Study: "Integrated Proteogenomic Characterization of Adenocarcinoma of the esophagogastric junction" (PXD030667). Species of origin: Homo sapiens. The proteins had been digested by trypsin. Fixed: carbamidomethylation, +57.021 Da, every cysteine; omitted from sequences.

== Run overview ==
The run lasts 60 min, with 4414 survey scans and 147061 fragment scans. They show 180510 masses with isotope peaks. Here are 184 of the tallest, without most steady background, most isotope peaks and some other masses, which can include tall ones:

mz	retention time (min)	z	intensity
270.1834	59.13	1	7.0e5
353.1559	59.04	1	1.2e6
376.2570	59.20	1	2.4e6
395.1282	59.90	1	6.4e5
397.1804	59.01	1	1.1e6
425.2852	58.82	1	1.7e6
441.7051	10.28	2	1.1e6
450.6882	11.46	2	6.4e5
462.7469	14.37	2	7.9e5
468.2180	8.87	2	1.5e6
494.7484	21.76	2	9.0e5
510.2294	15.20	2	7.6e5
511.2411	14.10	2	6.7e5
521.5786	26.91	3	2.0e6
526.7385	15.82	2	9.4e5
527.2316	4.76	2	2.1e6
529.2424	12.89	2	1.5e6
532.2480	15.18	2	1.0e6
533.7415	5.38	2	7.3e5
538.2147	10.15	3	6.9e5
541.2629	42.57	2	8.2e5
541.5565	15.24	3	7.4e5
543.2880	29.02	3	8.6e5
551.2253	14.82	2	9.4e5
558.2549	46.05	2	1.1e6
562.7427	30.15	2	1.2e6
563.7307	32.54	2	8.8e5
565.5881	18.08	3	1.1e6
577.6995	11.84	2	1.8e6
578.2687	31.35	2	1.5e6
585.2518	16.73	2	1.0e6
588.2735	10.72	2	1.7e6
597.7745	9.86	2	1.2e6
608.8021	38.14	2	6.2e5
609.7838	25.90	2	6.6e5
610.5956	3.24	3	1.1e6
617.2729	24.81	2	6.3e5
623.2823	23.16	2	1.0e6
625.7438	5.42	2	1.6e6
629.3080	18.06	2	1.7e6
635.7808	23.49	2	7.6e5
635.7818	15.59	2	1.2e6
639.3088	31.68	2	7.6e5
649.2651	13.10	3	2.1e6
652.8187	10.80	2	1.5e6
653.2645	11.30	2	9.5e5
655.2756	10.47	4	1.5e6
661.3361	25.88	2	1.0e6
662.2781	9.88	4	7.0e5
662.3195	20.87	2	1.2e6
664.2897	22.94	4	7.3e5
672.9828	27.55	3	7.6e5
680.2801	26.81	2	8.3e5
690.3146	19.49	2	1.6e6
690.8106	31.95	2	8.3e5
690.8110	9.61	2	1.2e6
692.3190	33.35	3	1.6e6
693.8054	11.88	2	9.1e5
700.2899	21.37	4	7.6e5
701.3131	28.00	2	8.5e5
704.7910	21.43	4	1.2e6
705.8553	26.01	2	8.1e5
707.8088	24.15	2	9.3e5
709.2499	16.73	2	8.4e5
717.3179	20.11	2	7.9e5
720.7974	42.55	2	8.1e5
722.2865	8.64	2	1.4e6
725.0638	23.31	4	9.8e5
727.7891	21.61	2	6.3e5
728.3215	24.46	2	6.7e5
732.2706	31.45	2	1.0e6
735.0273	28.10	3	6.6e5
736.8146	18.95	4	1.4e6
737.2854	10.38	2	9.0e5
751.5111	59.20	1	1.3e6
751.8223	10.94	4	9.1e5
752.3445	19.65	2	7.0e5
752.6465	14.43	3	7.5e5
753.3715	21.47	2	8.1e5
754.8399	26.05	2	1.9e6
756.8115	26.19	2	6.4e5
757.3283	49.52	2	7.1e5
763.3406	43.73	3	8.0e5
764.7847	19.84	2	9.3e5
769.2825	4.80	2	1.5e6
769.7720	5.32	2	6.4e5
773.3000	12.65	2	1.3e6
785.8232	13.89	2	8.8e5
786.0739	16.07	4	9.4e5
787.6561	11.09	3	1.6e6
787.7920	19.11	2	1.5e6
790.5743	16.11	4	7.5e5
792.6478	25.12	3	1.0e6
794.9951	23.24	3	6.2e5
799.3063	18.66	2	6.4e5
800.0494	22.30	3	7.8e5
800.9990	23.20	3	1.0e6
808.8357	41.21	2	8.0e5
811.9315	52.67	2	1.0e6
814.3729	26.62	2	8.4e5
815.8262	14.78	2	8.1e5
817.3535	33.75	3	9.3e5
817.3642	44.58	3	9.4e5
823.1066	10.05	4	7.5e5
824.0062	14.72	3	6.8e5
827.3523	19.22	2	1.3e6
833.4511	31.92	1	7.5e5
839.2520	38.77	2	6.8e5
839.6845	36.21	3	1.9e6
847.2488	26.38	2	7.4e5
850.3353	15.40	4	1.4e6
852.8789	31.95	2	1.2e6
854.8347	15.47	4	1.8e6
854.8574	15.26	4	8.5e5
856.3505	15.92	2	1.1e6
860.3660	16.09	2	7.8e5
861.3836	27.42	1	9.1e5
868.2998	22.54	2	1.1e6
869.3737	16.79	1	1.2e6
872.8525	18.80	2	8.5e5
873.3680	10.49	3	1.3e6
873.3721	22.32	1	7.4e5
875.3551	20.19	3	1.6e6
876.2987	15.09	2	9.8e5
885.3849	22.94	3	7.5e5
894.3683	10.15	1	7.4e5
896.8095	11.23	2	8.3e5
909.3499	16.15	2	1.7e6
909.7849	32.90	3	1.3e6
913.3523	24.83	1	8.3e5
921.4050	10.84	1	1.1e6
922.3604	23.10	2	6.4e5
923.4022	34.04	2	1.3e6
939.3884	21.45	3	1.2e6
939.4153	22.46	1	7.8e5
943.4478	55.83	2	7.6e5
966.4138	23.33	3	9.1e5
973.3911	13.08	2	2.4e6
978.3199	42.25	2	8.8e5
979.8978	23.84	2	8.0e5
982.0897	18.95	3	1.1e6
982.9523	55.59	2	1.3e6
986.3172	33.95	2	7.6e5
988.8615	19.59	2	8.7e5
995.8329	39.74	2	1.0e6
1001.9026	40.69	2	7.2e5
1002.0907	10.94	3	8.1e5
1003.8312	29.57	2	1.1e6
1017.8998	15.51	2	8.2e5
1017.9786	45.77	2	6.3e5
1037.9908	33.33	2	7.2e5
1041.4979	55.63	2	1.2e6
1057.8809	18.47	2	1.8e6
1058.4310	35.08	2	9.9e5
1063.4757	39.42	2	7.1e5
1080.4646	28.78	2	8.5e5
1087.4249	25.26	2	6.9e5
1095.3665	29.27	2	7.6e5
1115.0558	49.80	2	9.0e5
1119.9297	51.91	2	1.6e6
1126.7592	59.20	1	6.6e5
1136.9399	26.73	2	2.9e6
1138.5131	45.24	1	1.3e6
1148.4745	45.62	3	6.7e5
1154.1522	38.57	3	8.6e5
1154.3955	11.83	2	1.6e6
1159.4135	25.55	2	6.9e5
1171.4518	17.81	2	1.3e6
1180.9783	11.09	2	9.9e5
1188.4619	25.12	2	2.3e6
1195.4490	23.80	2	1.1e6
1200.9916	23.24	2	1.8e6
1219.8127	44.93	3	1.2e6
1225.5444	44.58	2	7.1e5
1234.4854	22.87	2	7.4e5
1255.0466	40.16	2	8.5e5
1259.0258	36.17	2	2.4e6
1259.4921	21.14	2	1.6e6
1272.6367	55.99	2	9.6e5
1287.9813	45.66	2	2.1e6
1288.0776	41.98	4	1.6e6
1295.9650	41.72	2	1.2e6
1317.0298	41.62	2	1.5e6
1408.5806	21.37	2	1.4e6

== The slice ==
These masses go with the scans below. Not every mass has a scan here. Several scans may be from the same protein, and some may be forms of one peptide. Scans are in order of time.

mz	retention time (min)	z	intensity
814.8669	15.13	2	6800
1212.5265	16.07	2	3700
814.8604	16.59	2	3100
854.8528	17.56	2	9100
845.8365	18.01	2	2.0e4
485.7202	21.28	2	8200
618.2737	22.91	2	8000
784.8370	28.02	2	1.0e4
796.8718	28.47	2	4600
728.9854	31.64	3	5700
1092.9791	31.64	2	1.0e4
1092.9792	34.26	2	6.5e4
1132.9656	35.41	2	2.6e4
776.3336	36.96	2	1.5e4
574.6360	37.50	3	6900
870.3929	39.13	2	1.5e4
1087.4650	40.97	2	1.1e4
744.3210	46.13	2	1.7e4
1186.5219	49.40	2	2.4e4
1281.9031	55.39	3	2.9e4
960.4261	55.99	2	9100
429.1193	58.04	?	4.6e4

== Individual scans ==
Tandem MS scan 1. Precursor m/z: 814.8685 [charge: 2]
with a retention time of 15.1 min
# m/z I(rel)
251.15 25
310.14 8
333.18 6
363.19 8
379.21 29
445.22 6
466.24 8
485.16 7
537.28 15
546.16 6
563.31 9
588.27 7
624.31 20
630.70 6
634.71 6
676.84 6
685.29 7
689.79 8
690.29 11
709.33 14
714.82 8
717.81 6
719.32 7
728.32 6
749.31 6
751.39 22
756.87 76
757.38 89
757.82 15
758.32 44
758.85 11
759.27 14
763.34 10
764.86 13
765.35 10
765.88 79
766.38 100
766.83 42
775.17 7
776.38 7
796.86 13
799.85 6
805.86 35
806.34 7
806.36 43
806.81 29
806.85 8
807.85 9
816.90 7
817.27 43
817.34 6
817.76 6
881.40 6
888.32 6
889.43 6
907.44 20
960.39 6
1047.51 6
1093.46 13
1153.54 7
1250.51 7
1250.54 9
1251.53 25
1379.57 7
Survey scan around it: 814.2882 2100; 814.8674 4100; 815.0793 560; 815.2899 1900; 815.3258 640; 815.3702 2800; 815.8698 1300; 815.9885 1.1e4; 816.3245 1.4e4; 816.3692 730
Identified fragments: 251.15 is b2; 379.21 is b3; 466.24 is b4; 537.28 is b5; 563.31 is y5; 624.31 is b6; 689.79 is y13^2; 690.29 is y13^2 13C; 709.33 is y14-H3PO4^2; 749.31 is y14-H2O^2; 751.39 is y7; 758.32 is y14^2; 765.88 is p-H3PO4^2; 766.38 is p-H3PO4^2 13C; 805.86 is p-H2O^2; 806.36 is p-NH3^2; 881.40 is b9-H3PO4; 907.44 is y9-H3PO4; 1250.54 is y12
Ranked matches:
1. LHQSASSS(+79.97)TSSLSTR: 60%
2. LHQSASS(+79.97)STSSLSTR: 30%
The site of the modification is ambiguous.
From: Rho guanine nucleotide exchange factor 11 (ARHGEF11, O15085)

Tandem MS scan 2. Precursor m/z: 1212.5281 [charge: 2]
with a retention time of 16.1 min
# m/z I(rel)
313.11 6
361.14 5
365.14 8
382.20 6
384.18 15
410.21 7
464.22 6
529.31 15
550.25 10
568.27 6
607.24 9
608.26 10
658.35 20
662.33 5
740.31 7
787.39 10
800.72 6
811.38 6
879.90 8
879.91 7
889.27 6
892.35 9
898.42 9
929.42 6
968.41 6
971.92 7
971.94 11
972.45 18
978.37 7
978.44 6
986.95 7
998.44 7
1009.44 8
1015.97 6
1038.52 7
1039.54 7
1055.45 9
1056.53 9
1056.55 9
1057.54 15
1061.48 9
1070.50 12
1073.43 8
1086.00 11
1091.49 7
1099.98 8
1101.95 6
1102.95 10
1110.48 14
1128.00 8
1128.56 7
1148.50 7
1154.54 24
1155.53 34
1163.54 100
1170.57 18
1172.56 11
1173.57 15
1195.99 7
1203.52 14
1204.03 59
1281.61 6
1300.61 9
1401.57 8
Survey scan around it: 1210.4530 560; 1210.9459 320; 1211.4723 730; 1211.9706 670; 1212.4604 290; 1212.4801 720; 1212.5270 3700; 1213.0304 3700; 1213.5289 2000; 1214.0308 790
Identified fragments: 384.18 is b4-H3PO4; 529.31 is y4; 568.27 is b6-H3PO4; 658.35 is y5; 787.39 is y6; 879.91 is y15^2; 892.35 is b8-NH3; 898.42 is b9-H3PO4; 971.94 is y17^2; 1038.52 is y9-H2O; 1055.45 is y18^2; 1056.53 is y9; 1070.50 is y19-H3PO4^2; 1110.48 is y19-H2O^2; 1163.54 is p-H3PO4^2; 1170.57 is y10; 1203.52 is p-H2O^2; 1204.03 is p-NH3^2; 1281.61 is y11-H2O
Ranked matches:
1. VSQS(+79.97)PSKDSEENPATEERPEK: 90%
2. VSQSPS(+79.97)KDSEENPATEERPEK: 10%
The site of the modification is ambiguous.
From: Syntaxin-18 (STX18, Q9P2W9)

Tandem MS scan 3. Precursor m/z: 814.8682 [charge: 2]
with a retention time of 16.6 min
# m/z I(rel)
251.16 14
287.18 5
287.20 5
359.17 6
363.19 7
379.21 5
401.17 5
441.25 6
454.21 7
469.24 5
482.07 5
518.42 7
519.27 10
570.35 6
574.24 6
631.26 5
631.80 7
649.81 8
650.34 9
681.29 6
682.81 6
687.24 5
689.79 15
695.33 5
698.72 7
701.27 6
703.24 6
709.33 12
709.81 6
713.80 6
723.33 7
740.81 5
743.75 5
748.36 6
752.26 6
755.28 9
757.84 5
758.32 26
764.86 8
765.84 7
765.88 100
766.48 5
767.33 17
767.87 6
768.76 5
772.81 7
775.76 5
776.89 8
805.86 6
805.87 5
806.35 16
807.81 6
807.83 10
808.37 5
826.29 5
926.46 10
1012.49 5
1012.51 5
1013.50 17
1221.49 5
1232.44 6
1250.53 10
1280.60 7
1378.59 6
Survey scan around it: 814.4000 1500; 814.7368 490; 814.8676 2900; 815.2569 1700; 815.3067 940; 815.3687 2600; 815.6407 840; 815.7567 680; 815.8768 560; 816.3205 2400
Identified fragments: 363.19 is y3; 379.21 is b3; 519.27 is b5-H3PO4; 650.34 is y6; 687.24 is b6-NH3; 689.79 is y13^2; 709.33 is y14-H3PO4^2; 758.32 is y14^2; 765.88 is p-H3PO4^2; 805.86 is p-H2O^2; 806.35 is p-NH3^2; 1012.49 is y10; 1250.53 is y12; 1280.60 is y13-H3PO4; 1378.59 is y13
Ranked matches:
1. LHQS(+79.97)ASSSTSSLSTR: 75%
2. LHQSAS(+79.97)SSTSSLSTR: 5%
The site of the modification is ambiguous.
From: Rho guanine nucleotide exchange factor 11 (ARHGEF11, O15085), if the peptide is right

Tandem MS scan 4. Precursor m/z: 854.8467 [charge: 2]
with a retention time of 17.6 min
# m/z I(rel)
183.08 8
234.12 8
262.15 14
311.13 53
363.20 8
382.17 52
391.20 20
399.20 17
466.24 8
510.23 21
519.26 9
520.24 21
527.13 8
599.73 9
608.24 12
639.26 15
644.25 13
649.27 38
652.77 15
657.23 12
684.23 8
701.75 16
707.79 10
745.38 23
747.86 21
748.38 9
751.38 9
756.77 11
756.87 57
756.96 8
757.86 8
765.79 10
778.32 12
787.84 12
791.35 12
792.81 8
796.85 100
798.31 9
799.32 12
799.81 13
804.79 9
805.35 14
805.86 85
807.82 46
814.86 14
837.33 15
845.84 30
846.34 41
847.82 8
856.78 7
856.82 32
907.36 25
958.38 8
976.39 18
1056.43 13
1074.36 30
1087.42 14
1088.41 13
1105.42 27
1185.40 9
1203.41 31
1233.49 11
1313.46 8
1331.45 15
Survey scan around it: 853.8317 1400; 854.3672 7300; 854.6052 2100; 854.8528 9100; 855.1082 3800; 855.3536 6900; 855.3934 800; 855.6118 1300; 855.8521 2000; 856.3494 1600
Identified fragments: 363.20 is y3; 519.26 is b5-H3PO4; 657.23 is y12-NH3^2; 751.38 is y7; 798.31 is y14^2; 805.86 is p-H3PO4^2; 845.84 is p-H2O^2; 846.34 is p-NH3^2; 1313.46 is y12-NH3
Ranked matches:
1. LHQS(+79.97)AS(+79.97)SSTSSLSTR: 20%
2. LHQSAS(+79.97)S(+79.97)STSSLSTR: 15%
3. LHQS(+79.97)ASS(+79.97)STSSLSTR: 15%
4. LHQS(+79.97)ASSS(+79.97)TSSLSTR: 10%
The site of the modification is ambiguous.
From: Rho guanine nucleotide exchange factor 11 (ARHGEF11, O15085), if the peptide is right

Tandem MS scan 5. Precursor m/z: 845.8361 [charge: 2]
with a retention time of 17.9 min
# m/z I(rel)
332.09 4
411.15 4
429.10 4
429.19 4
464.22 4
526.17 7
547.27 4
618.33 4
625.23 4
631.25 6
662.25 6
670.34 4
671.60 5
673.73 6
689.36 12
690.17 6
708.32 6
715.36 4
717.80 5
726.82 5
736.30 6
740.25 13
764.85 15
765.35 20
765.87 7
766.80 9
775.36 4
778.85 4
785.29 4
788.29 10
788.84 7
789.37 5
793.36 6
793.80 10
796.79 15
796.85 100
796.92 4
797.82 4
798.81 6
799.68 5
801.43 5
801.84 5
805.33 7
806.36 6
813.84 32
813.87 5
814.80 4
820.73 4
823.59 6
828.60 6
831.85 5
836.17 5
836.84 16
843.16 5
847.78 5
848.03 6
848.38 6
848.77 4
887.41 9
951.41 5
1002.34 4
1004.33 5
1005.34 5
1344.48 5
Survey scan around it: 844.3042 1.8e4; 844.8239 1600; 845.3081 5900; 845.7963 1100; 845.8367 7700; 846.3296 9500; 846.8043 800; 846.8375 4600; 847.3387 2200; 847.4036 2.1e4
Identified fragments: 526.17 is b4; 618.33 is y6; 625.23 is b5; 689.36 is y7; 740.25 is b6; 793.80 is y14-NH3^2; 796.85 is p-H3PO4^2; 813.84 is p-CH4SO^2; 836.84 is p-H2O^2; 951.41 is y9; 1002.34 is b8; 1344.48 is b12
Ranked matches:
1. SRS(+79.97)DVDM(+15.99)DAAAEATR: 65%
2. S(+79.97)RSDVDM(+15.99)DAAAEATR: 25%
The site of the modification is ambiguous.
From: Rho guanine nucleotide exchange factor 11 (ARHGEF11, O15085)

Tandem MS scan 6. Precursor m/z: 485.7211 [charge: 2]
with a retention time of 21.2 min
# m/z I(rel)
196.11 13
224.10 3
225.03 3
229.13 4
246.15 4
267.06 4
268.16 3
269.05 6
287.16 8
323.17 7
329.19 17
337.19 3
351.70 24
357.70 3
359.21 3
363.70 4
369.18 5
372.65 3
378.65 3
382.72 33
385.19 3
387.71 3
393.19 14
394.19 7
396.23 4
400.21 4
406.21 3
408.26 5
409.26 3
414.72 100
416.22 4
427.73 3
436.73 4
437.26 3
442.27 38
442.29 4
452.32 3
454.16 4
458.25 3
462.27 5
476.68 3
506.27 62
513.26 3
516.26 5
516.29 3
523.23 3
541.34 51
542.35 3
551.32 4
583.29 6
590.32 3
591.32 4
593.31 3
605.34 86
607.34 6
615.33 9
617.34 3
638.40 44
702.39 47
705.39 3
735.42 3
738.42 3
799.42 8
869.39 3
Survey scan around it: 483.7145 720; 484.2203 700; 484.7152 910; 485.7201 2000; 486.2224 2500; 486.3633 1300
Identified fragments: 229.13 is y2-NH3; 246.15 is y2; 269.05 is b2; 329.19 is y3-CH4SO; 351.70 is y6^2; 393.19 is y3; 436.73 is p-H3PO4^2; 442.27 is y4-CH4SO; 506.27 is y4; 541.34 is y5-CH4SO; 605.34 is y5; 638.40 is y6-CH4SO; 702.39 is y6; 869.39 is y7
Ranked matches:
1. TS(+79.97)PVIM(+15.99)AR: 95%
2. T(+79.97)SPVIM(+15.99)AR: 5%
The site of the modification is ambiguous.
From: Rho guanine nucleotide exchange factor 11 (ARHGEF11, O15085)

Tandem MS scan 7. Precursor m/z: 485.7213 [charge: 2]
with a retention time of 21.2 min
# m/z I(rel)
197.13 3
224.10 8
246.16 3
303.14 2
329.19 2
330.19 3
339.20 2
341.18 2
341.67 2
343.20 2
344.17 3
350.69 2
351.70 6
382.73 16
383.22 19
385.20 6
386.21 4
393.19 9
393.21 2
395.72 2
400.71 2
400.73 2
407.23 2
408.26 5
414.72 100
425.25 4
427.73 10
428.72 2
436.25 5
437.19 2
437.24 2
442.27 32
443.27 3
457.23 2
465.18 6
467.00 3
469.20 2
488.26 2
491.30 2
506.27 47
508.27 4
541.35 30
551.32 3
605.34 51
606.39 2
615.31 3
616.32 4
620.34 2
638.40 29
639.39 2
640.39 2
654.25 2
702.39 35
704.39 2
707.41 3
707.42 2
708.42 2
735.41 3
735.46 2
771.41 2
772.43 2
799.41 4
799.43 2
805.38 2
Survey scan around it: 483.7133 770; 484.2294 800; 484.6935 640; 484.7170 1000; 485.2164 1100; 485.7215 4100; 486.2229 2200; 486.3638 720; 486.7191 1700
Same precursor as scan 6 and at about the same time. Shared peaks include scan 6's y2, y3, y4, y5, y6 and y6^2.
Identified fragments: 246.16 is y2; 329.19 is y3-CH4SO; 351.70 is y6^2; 386.21 is y7-H3PO4^2; 393.19 is y3; 442.27 is y4-CH4SO; 465.18 is b4; 488.26 is y4-H2O; 506.27 is y4; 541.35 is y5-CH4SO; 605.34 is y5; 638.40 is y6-CH4SO; 702.39 is y6; 771.41 is y7-H3PO4
Ranked matches:
1. TS(+79.97)PVIM(+15.99)AR: 95%
From: Rho guanine nucleotide exchange factor 11 (ARHGEF11, O15085)

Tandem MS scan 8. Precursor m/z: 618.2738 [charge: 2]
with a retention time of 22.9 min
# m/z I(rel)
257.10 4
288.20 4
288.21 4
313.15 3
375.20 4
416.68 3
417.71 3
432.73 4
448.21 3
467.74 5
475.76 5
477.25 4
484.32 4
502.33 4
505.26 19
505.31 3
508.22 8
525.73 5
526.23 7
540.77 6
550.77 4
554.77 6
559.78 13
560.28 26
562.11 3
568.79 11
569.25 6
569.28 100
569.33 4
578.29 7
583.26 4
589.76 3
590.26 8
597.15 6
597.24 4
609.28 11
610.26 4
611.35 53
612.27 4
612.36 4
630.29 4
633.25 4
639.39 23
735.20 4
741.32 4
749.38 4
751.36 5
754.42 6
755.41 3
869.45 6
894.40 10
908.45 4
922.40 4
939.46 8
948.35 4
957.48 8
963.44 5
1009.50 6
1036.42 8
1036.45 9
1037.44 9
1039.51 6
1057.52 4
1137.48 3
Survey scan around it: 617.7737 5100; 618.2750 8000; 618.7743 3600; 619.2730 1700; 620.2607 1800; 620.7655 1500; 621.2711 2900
Identified fragments: 288.20 is y2; 484.32 is y4-H2O; 502.33 is y4; 505.26 is y9-H3PO4^2; 525.73 is y8^2; 540.77 is y10-H3PO4^2; 569.28 is p-H3PO4^2; 589.76 is y10^2; 597.15 is b6; 609.28 is p-H2O^2; 639.39 is y5; 754.42 is y6; 869.45 is y7; 948.35 is b9; 963.44 is b10-H3PO4; 1009.50 is y9-H3PO4
Ranked matches:
1. GAGT(+79.97)DDHTLIR: 99%
From: Annexin A5 (ANXA5, P08758)

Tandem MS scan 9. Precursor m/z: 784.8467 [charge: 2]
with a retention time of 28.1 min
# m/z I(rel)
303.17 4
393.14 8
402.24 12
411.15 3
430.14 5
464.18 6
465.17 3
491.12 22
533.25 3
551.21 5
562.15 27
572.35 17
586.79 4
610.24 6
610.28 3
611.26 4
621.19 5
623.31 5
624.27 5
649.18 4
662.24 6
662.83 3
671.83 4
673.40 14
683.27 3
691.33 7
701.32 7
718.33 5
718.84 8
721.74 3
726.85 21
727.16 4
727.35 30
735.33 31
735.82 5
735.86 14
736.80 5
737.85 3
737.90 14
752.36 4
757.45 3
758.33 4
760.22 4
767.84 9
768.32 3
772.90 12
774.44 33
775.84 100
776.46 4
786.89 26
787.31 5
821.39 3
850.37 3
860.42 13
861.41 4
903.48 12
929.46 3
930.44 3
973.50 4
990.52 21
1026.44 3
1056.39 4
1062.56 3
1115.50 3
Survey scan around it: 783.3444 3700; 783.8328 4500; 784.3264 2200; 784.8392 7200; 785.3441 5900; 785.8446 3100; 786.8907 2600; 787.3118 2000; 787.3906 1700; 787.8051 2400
Identified fragments: 303.17 is y2; 402.24 is y3; 491.12 is b4-NH3; 562.15 is b5-NH3; 572.35 is y5; 623.31 is y12-H3PO4^2; 649.18 is b6-NH3; 671.83 is y13-H3PO4^2; 673.40 is y6; 735.86 is p-H3PO4^2; 774.44 is y7; 775.84 is p-H2O^2; 903.48 is y8; 990.52 is y9
Ranked matches:
1. QPS(+79.97)DASETTGLVQR: 99%
From: Rho guanine nucleotide exchange factor 11 (ARHGEF11, O15085)

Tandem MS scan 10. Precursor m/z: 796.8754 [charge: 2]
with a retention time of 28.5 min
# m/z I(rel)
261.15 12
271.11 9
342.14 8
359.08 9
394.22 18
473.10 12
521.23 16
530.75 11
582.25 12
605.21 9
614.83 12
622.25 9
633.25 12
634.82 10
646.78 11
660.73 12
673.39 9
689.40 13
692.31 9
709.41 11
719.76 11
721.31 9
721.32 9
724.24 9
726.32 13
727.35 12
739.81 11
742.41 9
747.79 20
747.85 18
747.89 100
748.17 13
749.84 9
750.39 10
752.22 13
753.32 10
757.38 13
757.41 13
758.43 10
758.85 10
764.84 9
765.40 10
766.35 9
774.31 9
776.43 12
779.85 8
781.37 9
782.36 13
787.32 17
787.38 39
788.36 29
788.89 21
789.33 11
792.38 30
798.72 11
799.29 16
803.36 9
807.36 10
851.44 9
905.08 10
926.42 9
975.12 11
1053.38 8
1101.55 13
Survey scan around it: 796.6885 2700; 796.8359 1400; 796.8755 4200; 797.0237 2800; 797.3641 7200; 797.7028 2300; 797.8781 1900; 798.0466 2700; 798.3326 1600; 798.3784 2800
Identified fragments: 394.22 is b4-H3PO4; 521.23 is y4; 689.40 is b7-H3PO4; 747.89 is p-H3PO4^2; 776.43 is b8-H3PO4; 787.38 is b7; 788.36 is p-NH3^2; 789.33 is y7-NH3; 1101.55 is y10
Ranked matches:
1. RAPS(+79.97)PVVSPTEMNK: 90%
From: SH3 and multiple ankyrin repeat domains protein 2 (SHANK2, Q9UPX8)

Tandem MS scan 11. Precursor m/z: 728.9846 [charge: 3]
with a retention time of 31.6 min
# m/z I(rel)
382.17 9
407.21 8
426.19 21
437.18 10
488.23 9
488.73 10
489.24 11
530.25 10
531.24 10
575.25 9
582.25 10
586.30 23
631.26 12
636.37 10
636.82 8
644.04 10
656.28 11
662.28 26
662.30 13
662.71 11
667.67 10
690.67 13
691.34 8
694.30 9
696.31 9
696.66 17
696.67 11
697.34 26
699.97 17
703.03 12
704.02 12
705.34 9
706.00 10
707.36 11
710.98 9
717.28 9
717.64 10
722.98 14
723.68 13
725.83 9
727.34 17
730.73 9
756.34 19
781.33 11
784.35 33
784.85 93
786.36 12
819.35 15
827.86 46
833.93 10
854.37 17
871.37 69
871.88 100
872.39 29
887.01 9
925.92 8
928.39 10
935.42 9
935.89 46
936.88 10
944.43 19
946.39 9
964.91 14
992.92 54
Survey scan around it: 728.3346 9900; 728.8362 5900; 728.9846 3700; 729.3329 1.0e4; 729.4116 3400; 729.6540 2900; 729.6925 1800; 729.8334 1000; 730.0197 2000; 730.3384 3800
Identified fragments: 426.19 is b5-H2O; 488.23 is y9^2; 488.73 is y9^2 13C; 489.24 is y9^2 13C2; 530.25 is y5-NH3; 531.24 is b6; 586.30 is y11^2; 636.82 is y12^2; 662.28 is y20^3; 696.31 is p-H3PO4^3; 699.97 is y21^3; 722.98 is p-H2O^3; 727.34 is y13^2; 784.35 is y15^2; 819.35 is y16-NH3^2; 827.86 is y16^2; 871.37 is y17^2; 871.88 is y17^2 13C; 935.89 is y18^2; 992.92 is y20^2
Ranked matches:
1. SLGGESSGGT(+79.97)TPVGSFHTEAAR: 55%
2. SLGGESSGGTT(+79.97)PVGSFHTEAAR: 25%
3. SLGGESS(+79.97)GGTTPVGSFHTEAAR: 5%
The site of the modification is ambiguous.
From: Rho guanine nucleotide exchange factor 11 (ARHGEF11, O15085)

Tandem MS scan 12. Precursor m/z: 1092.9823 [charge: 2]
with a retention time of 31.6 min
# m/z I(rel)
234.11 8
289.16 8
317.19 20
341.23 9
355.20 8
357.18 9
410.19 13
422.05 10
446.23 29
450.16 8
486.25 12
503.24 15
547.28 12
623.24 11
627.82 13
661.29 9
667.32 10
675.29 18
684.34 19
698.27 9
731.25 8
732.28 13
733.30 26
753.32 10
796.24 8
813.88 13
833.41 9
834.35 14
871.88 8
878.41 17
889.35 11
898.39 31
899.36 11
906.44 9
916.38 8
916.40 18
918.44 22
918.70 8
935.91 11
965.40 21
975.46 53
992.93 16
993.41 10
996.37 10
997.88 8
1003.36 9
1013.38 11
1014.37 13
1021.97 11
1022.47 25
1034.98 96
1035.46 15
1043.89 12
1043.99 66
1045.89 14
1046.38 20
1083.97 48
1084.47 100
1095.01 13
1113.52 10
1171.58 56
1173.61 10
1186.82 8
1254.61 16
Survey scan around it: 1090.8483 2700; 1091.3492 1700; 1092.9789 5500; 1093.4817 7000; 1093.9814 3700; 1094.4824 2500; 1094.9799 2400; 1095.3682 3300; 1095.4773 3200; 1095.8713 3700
Identified fragments: 317.19 is y3; 357.18 is LGGE internal; 446.23 is y4; 547.28 is y5; 627.82 is y12-H3PO4^2; 667.32 is y6-NH3; 675.29 is b8; 684.34 is y6; 916.40 is b11-H3PO4; 918.44 is y8; 935.91 is y18^2; 975.46 is y9; 992.93 is y20^2; 996.37 is b11-H2O; 1014.37 is b11; 1043.99 is p-H3PO4^2; 1083.97 is p-H2O^2; 1084.47 is p-NH3^2; 1171.58 is y11; 1254.61 is y12-H3PO4
Ranked matches:
1. SLGGESSGGTT(+79.97)PVGSFHTEAAR: 95%
From: Rho guanine nucleotide exchange factor 11 (ARHGEF11, O15085)

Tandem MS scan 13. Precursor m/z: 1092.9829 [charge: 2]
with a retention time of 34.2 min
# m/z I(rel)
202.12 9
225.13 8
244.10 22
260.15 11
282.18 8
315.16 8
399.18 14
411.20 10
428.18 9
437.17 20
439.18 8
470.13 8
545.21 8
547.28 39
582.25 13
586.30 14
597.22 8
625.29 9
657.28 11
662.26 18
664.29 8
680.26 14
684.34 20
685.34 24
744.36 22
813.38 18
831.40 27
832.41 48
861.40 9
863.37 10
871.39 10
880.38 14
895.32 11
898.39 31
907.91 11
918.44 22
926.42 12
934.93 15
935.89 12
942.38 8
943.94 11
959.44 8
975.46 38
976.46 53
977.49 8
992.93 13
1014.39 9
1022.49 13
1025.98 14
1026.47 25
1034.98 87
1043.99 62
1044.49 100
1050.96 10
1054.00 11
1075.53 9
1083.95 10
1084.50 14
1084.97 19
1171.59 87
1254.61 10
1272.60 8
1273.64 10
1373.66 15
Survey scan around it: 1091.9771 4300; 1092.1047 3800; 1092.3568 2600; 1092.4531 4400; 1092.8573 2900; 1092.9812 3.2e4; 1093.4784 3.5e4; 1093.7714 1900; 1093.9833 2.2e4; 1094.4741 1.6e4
Same precursor as scan 12, but 3 min later. A modification may sit on another residue here, which would move the fragments between the two sites. Recurring here: scan 12's y5, y6, y8, y9, y11 and y20^2.
Identified fragments: 315.16 is b4; 547.28 is y5; 586.30 is y11^2; 657.28 is b8-H3PO4; 684.34 is y6; 744.36 is y15^2; 831.40 is y7; 871.39 is y17^2; 895.32 is b10-H2O; 918.44 is y8; 935.89 is y18^2; 943.94 is y20-H3PO4^2; 975.46 is y9; 992.93 is y20^2; 1014.39 is b11; 1043.99 is p-H3PO4^2; 1044.49 is p-H3PO4^2 13C; 1083.95 is p-H2O^2; 1171.59 is y11; 1254.61 is y12-H2O; 1373.66 is y13
Ranked matches:
1. SLGGESS(+79.97)GGTTPVGSFHTEAAR: 50%
2. SLGGES(+79.97)SGGTTPVGSFHTEAAR: 30%
3. SLGGESSGGTT(+79.97)PVGSFHTEAAR: 20%
The site of the modification is ambiguous.
From: Rho guanine nucleotide exchange factor 11 (ARHGEF11, O15085)

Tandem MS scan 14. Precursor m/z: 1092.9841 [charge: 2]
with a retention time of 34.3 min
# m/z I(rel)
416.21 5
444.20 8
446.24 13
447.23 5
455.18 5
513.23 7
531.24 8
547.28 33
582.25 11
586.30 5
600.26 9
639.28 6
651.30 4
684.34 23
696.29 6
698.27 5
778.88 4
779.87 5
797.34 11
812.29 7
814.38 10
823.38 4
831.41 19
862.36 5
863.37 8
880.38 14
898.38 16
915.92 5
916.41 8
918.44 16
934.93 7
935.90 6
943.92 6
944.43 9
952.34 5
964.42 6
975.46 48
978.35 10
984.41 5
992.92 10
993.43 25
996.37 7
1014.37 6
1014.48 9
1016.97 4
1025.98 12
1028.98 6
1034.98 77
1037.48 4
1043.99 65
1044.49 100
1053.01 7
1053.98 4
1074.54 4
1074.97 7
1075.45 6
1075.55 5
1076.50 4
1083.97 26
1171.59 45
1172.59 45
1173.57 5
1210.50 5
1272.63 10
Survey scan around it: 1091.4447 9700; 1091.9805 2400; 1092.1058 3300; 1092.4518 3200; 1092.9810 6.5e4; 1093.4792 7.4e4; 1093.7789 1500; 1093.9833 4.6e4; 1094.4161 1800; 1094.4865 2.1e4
Same precursor as scan 12, but 3 min later. A modification may sit on another residue here, which would move the fragments between the two sites. Recurring here: scan 12's y4, y5, y6, y8, y9, y11, y18^2 and y20^2.
Identified fragments: 416.21 is a5; 444.20 is b5; 446.24 is y4; 513.23 is b6-H2O; 531.24 is b6; 547.28 is y5; 586.30 is y11^2; 600.26 is b7-H3PO4; 684.34 is y6; 778.88 is y16-H3PO4^2; 812.29 is b9; 814.38 is y7-NH3; 831.41 is y7; 916.41 is b11-H3PO4; 918.44 is y8; 935.90 is y18^2; 964.42 is y19^2; 975.46 is y9; 984.41 is y20-NH3^2; 992.92 is y20^2; 996.37 is b11-H2O; 1014.37 is b11; 1043.99 is p-H3PO4^2; 1044.49 is p-H3PO4^2 13C; 1074.54 is y10; 1075.55 is y10 13C; 1083.97 is p-H2O^2; 1171.59 is y11; 1172.59 is y11 13C; 1210.50 is b13; 1272.63 is y12
Ranked matches:
1. SLGGESS(+79.97)GGTTPVGSFHTEAAR: 75%
2. SLGGESSGGT(+79.97)TPVGSFHTEAAR: 15%
3. SLGGESSGGTT(+79.97)PVGSFHTEAAR: 5%
4. SLGGES(+79.97)SGGTTPVGSFHTEAAR: 5%
The site of the modification is ambiguous.
From: Rho guanine nucleotide exchange factor 11 (ARHGEF11, O15085)

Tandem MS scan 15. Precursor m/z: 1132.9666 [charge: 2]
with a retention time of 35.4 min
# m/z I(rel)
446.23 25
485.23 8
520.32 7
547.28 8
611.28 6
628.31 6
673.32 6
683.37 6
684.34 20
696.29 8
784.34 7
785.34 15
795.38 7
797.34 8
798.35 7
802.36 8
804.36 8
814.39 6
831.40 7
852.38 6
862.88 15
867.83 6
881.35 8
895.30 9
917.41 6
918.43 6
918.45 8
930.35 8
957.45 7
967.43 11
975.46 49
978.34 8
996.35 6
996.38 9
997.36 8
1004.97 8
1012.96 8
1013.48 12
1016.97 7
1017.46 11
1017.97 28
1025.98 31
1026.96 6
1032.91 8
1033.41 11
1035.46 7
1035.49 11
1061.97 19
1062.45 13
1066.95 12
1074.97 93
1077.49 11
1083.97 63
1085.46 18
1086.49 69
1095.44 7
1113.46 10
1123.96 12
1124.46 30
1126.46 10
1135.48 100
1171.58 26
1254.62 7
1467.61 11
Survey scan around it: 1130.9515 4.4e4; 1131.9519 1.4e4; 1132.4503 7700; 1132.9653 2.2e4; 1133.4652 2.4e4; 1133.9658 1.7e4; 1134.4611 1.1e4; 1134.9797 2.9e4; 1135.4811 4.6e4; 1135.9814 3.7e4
Identified fragments: 446.23 is y4; 547.28 is y5; 684.34 is y6; 784.34 is y15^2; 814.39 is y7-NH3; 831.40 is y7; 867.83 is y16^2; 918.45 is y8; 957.45 is y9-H2O; 975.46 is y9; 996.38 is b11-H3PO4; 1032.91 is y20^2; 1033.41 is y20^2 13C; 1083.97 is p-H3PO4^2; 1123.96 is p-H2O^2; 1124.46 is p-NH3^2; 1171.58 is y11; 1254.62 is y12-H3PO4
Ranked matches:
1. SLGGESS(+79.97)GGTT(+79.97)PVGSFHTEAAR: 40%
2. S(+79.97)LGGESSGGTT(+79.97)PVGSFHTEAAR: 25%
3. SLGGES(+79.97)SGGTT(+79.97)PVGSFHTEAAR: 15%
4. SLGGESSGGT(+79.97)T(+79.97)PVGSFHTEAAR: 5%
The site of the modification is ambiguous.
From: Rho guanine nucleotide exchange factor 11 (ARHGEF11, O15085)

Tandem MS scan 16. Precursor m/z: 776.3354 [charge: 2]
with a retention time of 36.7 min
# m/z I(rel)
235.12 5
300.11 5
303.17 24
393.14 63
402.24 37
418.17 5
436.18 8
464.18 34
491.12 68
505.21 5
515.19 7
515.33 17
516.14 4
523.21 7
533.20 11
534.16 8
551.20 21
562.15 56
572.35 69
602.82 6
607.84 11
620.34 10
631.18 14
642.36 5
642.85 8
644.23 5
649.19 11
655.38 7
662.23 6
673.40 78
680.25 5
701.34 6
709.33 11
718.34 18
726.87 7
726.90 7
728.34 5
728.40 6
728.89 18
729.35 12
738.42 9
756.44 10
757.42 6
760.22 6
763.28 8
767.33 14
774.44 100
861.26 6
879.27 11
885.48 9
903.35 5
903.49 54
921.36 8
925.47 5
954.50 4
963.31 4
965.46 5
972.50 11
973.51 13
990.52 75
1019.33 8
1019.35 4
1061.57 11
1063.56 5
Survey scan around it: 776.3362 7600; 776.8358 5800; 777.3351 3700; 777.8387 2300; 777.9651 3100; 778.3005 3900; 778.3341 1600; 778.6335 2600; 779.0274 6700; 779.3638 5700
Against scan 9, this peptide measures about 17.02 Da lighter. Shared peaks include scan 9's y2, y3, y5, y6, y7, y8 and y9.
Identified fragments: 303.17 is y2; 393.14 is b4-H3PO4; 402.24 is y3; 464.18 is b5-H3PO4; 491.12 is b4; 515.33 is y4; 534.16 is a5; 551.20 is b6-H3PO4; 562.15 is b5; 572.35 is y5; 631.18 is b6-H2O; 649.19 is b6; 655.38 is y6-H2O; 673.40 is y6; 680.25 is b7-H3PO4; 756.44 is y7-H2O; 757.42 is y7-NH3; 760.22 is b7-H2O; 767.33 is p-H2O^2; 774.44 is y7; 861.26 is b8-H2O; 879.27 is b8; 885.48 is y8-H2O; 903.49 is y8; 972.50 is y9-H2O; 973.51 is y9-H2O 13C; 990.52 is y9; 1061.57 is y10
Ranked matches:
1. (-17.03)-QPS(+79.97)DASETTGLVQR: 99%
From: Rho guanine nucleotide exchange factor 11 (ARHGEF11, O15085)

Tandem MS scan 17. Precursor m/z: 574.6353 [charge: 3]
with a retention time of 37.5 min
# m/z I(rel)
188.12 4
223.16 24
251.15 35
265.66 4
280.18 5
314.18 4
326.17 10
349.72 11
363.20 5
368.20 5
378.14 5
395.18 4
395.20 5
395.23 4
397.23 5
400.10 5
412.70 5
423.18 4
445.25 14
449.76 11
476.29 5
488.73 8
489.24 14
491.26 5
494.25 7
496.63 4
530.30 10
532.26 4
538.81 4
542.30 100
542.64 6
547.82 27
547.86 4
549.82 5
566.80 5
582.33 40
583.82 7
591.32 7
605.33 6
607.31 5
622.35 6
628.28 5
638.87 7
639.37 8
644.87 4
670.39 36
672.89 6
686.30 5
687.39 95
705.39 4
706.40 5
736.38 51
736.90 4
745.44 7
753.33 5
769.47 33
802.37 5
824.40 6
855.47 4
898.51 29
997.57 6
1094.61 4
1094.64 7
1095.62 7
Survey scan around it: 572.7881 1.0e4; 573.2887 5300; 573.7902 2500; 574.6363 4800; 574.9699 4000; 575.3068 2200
Identified fragments: 223.16 is a2; 251.15 is b2; 265.66 is b5-H3PO4^2; 314.18 is b6-H3PO4^2; 326.17 is PVE internal; 378.14 is PLS(+79.97) internal; 412.70 is b7^2; 445.25 is y4; 449.76 is y8^2; 491.26 is y13^3; 530.30 is b5-H3PO4; 538.81 is y10-H2O^2; 542.30 is y5; 547.82 is y10^2; 582.33 is y11-H3PO4^2; 628.28 is b5; 638.87 is y12-H3PO4^2; 639.37 is y12-H3PO4^2 13C; 670.39 is y6; 687.39 is y13-H3PO4^2; 736.38 is y13^2; 769.47 is y7; 824.40 is b7; 855.47 is b8-H3PO4; 898.51 is y8; 997.57 is y9; 1094.64 is y10
Ranked matches:
1. HIPLS(+79.97)PVEVKPGNVR: 99%
From: Rho guanine nucleotide exchange factor 11 (ARHGEF11, O15085)

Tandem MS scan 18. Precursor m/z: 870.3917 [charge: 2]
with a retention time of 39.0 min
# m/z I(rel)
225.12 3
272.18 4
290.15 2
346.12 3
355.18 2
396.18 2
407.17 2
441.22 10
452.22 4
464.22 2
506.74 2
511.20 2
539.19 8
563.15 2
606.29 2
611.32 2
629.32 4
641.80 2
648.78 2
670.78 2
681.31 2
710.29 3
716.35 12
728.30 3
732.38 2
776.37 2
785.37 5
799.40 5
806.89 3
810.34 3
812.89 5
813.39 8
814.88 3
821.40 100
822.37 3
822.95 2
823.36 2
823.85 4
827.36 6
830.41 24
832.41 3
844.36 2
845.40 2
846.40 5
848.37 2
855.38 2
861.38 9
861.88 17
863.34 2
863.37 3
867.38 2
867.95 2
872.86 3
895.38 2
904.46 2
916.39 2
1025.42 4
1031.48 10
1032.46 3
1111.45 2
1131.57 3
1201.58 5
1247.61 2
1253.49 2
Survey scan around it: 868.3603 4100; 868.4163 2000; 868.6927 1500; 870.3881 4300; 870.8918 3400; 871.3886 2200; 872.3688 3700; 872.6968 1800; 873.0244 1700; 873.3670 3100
Identified fragments: 290.15 is y2; 441.22 is b4-H3PO4; 511.20 is a4; 539.19 is b4; 611.32 is b6-H3PO4; 629.32 is y5; 716.35 is y6; 821.40 is p-H3PO4^2; 845.40 is y7; 861.38 is p-H2O^2; 861.88 is p-NH3^2; 867.38 is a7; 895.38 is b7; 1031.48 is y8; 1111.45 is b9; 1201.58 is y10
Ranked matches:
1. TRNS(+79.97)GIWESPELDR: 70%
2. T(+79.97)RNSGIWESPELDR: 20%
The site of the modification is ambiguous.
From: Rho guanine nucleotide exchange factor 11 (ARHGEF11, O15085)

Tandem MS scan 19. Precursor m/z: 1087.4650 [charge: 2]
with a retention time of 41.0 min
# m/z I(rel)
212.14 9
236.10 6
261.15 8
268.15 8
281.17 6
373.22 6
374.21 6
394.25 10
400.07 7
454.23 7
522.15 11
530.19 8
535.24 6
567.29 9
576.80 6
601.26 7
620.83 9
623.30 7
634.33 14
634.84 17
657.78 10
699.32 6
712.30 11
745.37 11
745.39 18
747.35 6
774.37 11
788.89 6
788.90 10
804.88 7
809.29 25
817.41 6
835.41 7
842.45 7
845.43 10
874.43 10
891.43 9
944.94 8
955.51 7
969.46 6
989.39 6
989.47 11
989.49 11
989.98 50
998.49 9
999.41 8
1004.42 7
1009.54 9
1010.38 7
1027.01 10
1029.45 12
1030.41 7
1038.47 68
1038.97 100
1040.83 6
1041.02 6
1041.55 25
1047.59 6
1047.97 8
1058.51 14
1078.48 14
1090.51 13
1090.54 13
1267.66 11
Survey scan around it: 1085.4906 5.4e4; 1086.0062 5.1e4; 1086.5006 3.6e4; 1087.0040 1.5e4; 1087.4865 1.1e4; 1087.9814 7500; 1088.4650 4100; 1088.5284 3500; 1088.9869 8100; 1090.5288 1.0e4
Identified fragments: 394.25 is PPAK internal; 535.24 is y5; 576.80 is y11-H2O^2; 634.33 is y12^2; 634.84 is y12^2 13C; 745.39 is y7; 774.37 is y14^2; 809.29 is b7-H3PO4; 874.43 is y8; 1038.47 is p-H3PO4^2; 1038.97 is p-H3PO4^2 13C; 1078.48 is p-H2O^2; 1267.66 is y12
Ranked matches:
1. WT(+79.97)DGSLS(+79.97)PPAKEPLASDSR: 50%
2. WTDGS(+79.97)LS(+79.97)PPAKEPLASDSR: 35%
The site of the modification is ambiguous.
From: Rho guanine nucleotide exchange factor 11 (ARHGEF11, O15085)

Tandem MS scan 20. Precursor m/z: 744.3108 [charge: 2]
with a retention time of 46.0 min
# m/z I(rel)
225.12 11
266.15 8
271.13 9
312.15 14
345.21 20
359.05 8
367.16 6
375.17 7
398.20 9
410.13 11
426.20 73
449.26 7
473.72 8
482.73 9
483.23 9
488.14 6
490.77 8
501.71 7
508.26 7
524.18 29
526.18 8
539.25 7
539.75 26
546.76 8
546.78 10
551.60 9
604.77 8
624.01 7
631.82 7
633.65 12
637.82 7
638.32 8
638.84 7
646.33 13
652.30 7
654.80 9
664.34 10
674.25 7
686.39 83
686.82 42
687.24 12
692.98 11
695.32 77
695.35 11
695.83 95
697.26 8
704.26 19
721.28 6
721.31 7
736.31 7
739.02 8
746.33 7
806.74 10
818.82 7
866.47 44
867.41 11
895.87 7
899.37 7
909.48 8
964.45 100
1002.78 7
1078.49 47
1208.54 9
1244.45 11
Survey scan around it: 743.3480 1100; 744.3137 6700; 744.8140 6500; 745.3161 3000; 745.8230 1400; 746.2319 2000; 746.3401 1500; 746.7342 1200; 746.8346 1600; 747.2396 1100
Identified fragments: 312.15 is b3-H3PO4; 345.21 is y3; 410.13 is b3; 426.20 is b4-H3PO4; 473.72 is y8-H2O^2; 482.73 is y8^2; 490.77 is y9-H3PO4^2; 524.18 is b4; 539.75 is y9^2; 652.30 is y11-NH3^2; 686.39 is y6; 695.32 is p-H3PO4^2; 695.83 is p-H3PO4^2 13C; 704.26 is b6-H3PO4; 866.47 is y8-H3PO4; 867.41 is y7; 964.45 is y8; 1078.49 is y9; 1244.45 is b10
Ranked matches:
1. S(+79.97)LENPT(+79.97)PPFTPK: 99%
From: Rho guanine nucleotide exchange factor 11 (ARHGEF11, O15085)

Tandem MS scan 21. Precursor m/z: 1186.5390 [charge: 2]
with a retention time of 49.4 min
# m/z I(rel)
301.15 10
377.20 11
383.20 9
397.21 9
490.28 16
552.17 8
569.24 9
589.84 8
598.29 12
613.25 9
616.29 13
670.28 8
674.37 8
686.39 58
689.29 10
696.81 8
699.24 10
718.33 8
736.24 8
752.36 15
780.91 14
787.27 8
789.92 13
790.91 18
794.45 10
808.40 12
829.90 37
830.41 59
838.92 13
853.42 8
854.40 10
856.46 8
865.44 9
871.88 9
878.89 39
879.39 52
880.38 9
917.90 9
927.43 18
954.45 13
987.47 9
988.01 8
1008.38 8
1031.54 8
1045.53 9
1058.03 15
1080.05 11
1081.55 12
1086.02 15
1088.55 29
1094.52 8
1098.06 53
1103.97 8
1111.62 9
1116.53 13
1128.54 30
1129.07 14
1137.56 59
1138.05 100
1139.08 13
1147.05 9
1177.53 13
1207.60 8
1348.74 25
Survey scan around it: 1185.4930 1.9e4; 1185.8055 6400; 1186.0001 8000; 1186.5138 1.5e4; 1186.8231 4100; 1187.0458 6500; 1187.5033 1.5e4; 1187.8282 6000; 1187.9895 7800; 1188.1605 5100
Identified fragments: 301.15 is b3; 377.20 is y3; 397.21 is b4-NH3; 490.28 is y4; 598.29 is b6-H2O; 616.29 is b6; 686.39 is y6; 718.33 is PRTS(+79.97)PV internal; 752.36 is b8-H2O; 829.90 is y15-H3PO4^2; 830.41 is y15-H3PO4^2 13C; 856.46 is y8-H3PO4; 865.44 is b9-H2O; 878.89 is y15^2; 879.39 is y15^2 13C; 954.45 is y8; 987.47 is y18-H3PO4^2; 1086.02 is y19^2; 1137.56 is p-H3PO4^2; 1177.53 is p-H2O^2; 1207.60 is y10
Ranked matches:
1. NSVLSDPGLDS(+79.97)PRTS(+79.97)PVIMAR: 85%
2. NSVLSDPGLDS(+79.97)PRT(+79.97)SPVIMAR: 5%
The site of the modification is ambiguous.
From: Rho guanine nucleotide exchange factor 11 (ARHGEF11, O15085)

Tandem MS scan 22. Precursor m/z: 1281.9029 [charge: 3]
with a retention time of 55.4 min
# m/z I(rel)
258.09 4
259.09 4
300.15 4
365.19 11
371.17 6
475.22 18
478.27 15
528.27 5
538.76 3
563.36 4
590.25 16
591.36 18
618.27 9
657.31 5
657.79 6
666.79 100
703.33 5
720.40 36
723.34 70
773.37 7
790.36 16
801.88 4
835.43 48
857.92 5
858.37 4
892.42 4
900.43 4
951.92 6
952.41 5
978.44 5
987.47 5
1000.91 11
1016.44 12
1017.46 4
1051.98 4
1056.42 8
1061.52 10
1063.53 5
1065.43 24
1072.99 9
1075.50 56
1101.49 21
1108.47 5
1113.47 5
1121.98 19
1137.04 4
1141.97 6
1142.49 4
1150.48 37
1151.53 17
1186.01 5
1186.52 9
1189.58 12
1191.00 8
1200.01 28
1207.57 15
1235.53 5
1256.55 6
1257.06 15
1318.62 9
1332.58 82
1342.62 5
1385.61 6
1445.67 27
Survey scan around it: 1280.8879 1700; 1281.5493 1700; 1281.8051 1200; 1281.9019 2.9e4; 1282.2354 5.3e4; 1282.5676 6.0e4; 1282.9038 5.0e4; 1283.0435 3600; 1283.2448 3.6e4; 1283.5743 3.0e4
Identified fragments: 258.09 is PC internal; 259.09 is EE internal; 300.15 is ELG internal; 365.19 is b3; 371.17 is LPC internal; 475.22 is y4; 478.27 is b4; 563.36 is a5; 590.25 is y5; 591.36 is b5; 618.27 is y11^2; 657.79 is y12-H2O^2; 666.79 is y12^2; 703.33 is y6; 720.40 is b6; 723.34 is y13^2; 790.36 is y7; 835.43 is b7; 857.92 is y16^2; 951.92 is b17-H3PO4^2; 978.44 is y9; 1000.91 is b17^2; 1016.44 is b18-H3PO4^2; 1056.42 is b18-H2O^2; 1061.52 is b9; 1065.43 is b18^2; 1072.99 is b19-H3PO4^2; 1075.50 is y10; 1101.49 is b20-H3PO4^2; 1113.47 is b19-NH3^2; 1121.98 is b19^2; 1141.97 is b20-NH3^2; 1150.48 is b20^2; 1151.53 is y21^2; 1189.58 is b10; 1191.00 is b21-H2O^2; 1200.01 is b21^2; 1207.57 is b22-H3PO4^2; 1235.53 is y11; 1256.55 is b22^2; 1257.06 is b22^2 13C; 1318.62 is b11; 1332.58 is y12; 1445.67 is y13
Ranked matches:
1. HQVLLEDPEQEGS(+79.97)AEEEELGVLPCPSTSLDGENR: 99%
From: Rho guanine nucleotide exchange factor 11 (ARHGEF11, O15085)

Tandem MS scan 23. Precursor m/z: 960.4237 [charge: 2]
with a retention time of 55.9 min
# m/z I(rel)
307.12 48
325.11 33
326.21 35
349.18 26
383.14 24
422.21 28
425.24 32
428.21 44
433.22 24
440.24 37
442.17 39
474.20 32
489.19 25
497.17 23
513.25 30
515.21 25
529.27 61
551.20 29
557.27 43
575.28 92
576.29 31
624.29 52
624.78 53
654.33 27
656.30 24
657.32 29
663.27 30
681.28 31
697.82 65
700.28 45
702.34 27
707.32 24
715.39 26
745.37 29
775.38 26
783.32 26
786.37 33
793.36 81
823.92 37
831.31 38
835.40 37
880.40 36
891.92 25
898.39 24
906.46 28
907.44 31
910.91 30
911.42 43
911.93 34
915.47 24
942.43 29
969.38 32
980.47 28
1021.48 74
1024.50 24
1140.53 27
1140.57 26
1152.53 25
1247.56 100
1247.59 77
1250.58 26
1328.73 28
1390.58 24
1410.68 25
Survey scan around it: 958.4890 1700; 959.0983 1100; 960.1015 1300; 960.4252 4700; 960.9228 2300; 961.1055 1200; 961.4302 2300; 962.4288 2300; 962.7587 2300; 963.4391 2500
Identified fragments: 349.18 is y3; 428.21 is b5-H3PO4; 489.19 is FPED internal; 575.28 is b6-H3PO4; 624.29 is y11^2; 663.27 is y6-NH3; 697.82 is y12^2; 793.36 is y7; 906.46 is y8; 911.42 is p-H3PO4^2; 1021.48 is y9; 1247.56 is y11
Ranked matches:
1. LS(+79.97)TGSFPEDLLESDSSR: 50%
2. LST(+79.97)GSFPEDLLESDSSR: 20%
3. LSTGS(+79.97)FPEDLLESDSSR: 15%
The site of the modification is ambiguous.
From: Rho guanine nucleotide exchange factor 11 (ARHGEF11, O15085)

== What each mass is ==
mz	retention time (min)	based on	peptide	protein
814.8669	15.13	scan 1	LHQSASSS(+79.97)TSSLSTR (site uncertain)	ARHGEF11
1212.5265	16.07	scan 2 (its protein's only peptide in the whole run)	VSQS(+79.97)PSKDSEENPATEERPEK (site uncertain)	STX18 (rests on one peptide)
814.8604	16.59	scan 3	LHQS(+79.97)ASSSTSSLSTR (uncertain)	ARHGEF11, if the peptide is right
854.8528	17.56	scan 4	LHQS(+79.97)AS(+79.97)SSTSSLSTR (only a guess)	ARHGEF11, if the peptide is right
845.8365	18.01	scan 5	SRS(+79.97)DVDM(+15.99)DAAAEATR (site uncertain)	ARHGEF11
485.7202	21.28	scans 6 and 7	TS(+79.97)PVIM(+15.99)AR	ARHGEF11
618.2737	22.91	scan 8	GAGT(+79.97)DDHTLIR	ANXA5
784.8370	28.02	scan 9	QPS(+79.97)DASETTGLVQR	ARHGEF11
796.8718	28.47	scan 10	RAPS(+79.97)PVVSPTEMNK	SHANK2
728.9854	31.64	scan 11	SLGGESSGGT(+79.97)TPVGSFHTEAAR (site uncertain)	ARHGEF11
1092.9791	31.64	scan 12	SLGGESSGGTT(+79.97)PVGSFHTEAAR	ARHGEF11
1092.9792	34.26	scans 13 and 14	SLGGESS(+79.97)GGTTPVGSFHTEAAR (site uncertain)	ARHGEF11
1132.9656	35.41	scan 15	SLGGESS(+79.97)GGTT(+79.97)PVGSFHTEAAR (site uncertain)	ARHGEF11
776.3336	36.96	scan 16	(-17.03)-QPS(+79.97)DASETTGLVQR	ARHGEF11
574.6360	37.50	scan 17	HIPLS(+79.97)PVEVKPGNVR	ARHGEF11
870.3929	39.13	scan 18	TRNS(+79.97)GIWESPELDR (site uncertain)	ARHGEF11
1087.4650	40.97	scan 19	WT(+79.97)DGSLS(+79.97)PPAKEPLASDSR (site uncertain)	ARHGEF11
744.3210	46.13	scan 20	S(+79.97)LENPT(+79.97)PPFTPK	ARHGEF11
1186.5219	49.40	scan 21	NSVLSDPGLDS(+79.97)PRTS(+79.97)PVIMAR (site uncertain)	ARHGEF11
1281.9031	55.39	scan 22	HQVLLEDPEQEGS(+79.97)AEEEELGVLPCPSTSLDGENR	ARHGEF11
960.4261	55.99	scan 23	LS(+79.97)TGSFPEDLLESDSSR (site uncertain)	ARHGEF11
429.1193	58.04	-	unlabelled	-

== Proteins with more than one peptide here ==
- Scans 1, 5, 6, 7, 9, 11, 12, 13, 14, 15, 16, 17, 18, 19, 20, 21, 22 and 23: 12 peptides of Rho guanine nucleotide exchange factor 11 (ARHGEF11, O15085). These scans cover residues 33-46, 241-261, 552-566, 588-604, 633-674, 1143-1176, 1292-1305 and 1452-1492 of its 1522 residues. Scans 3 and 4 may belong here too.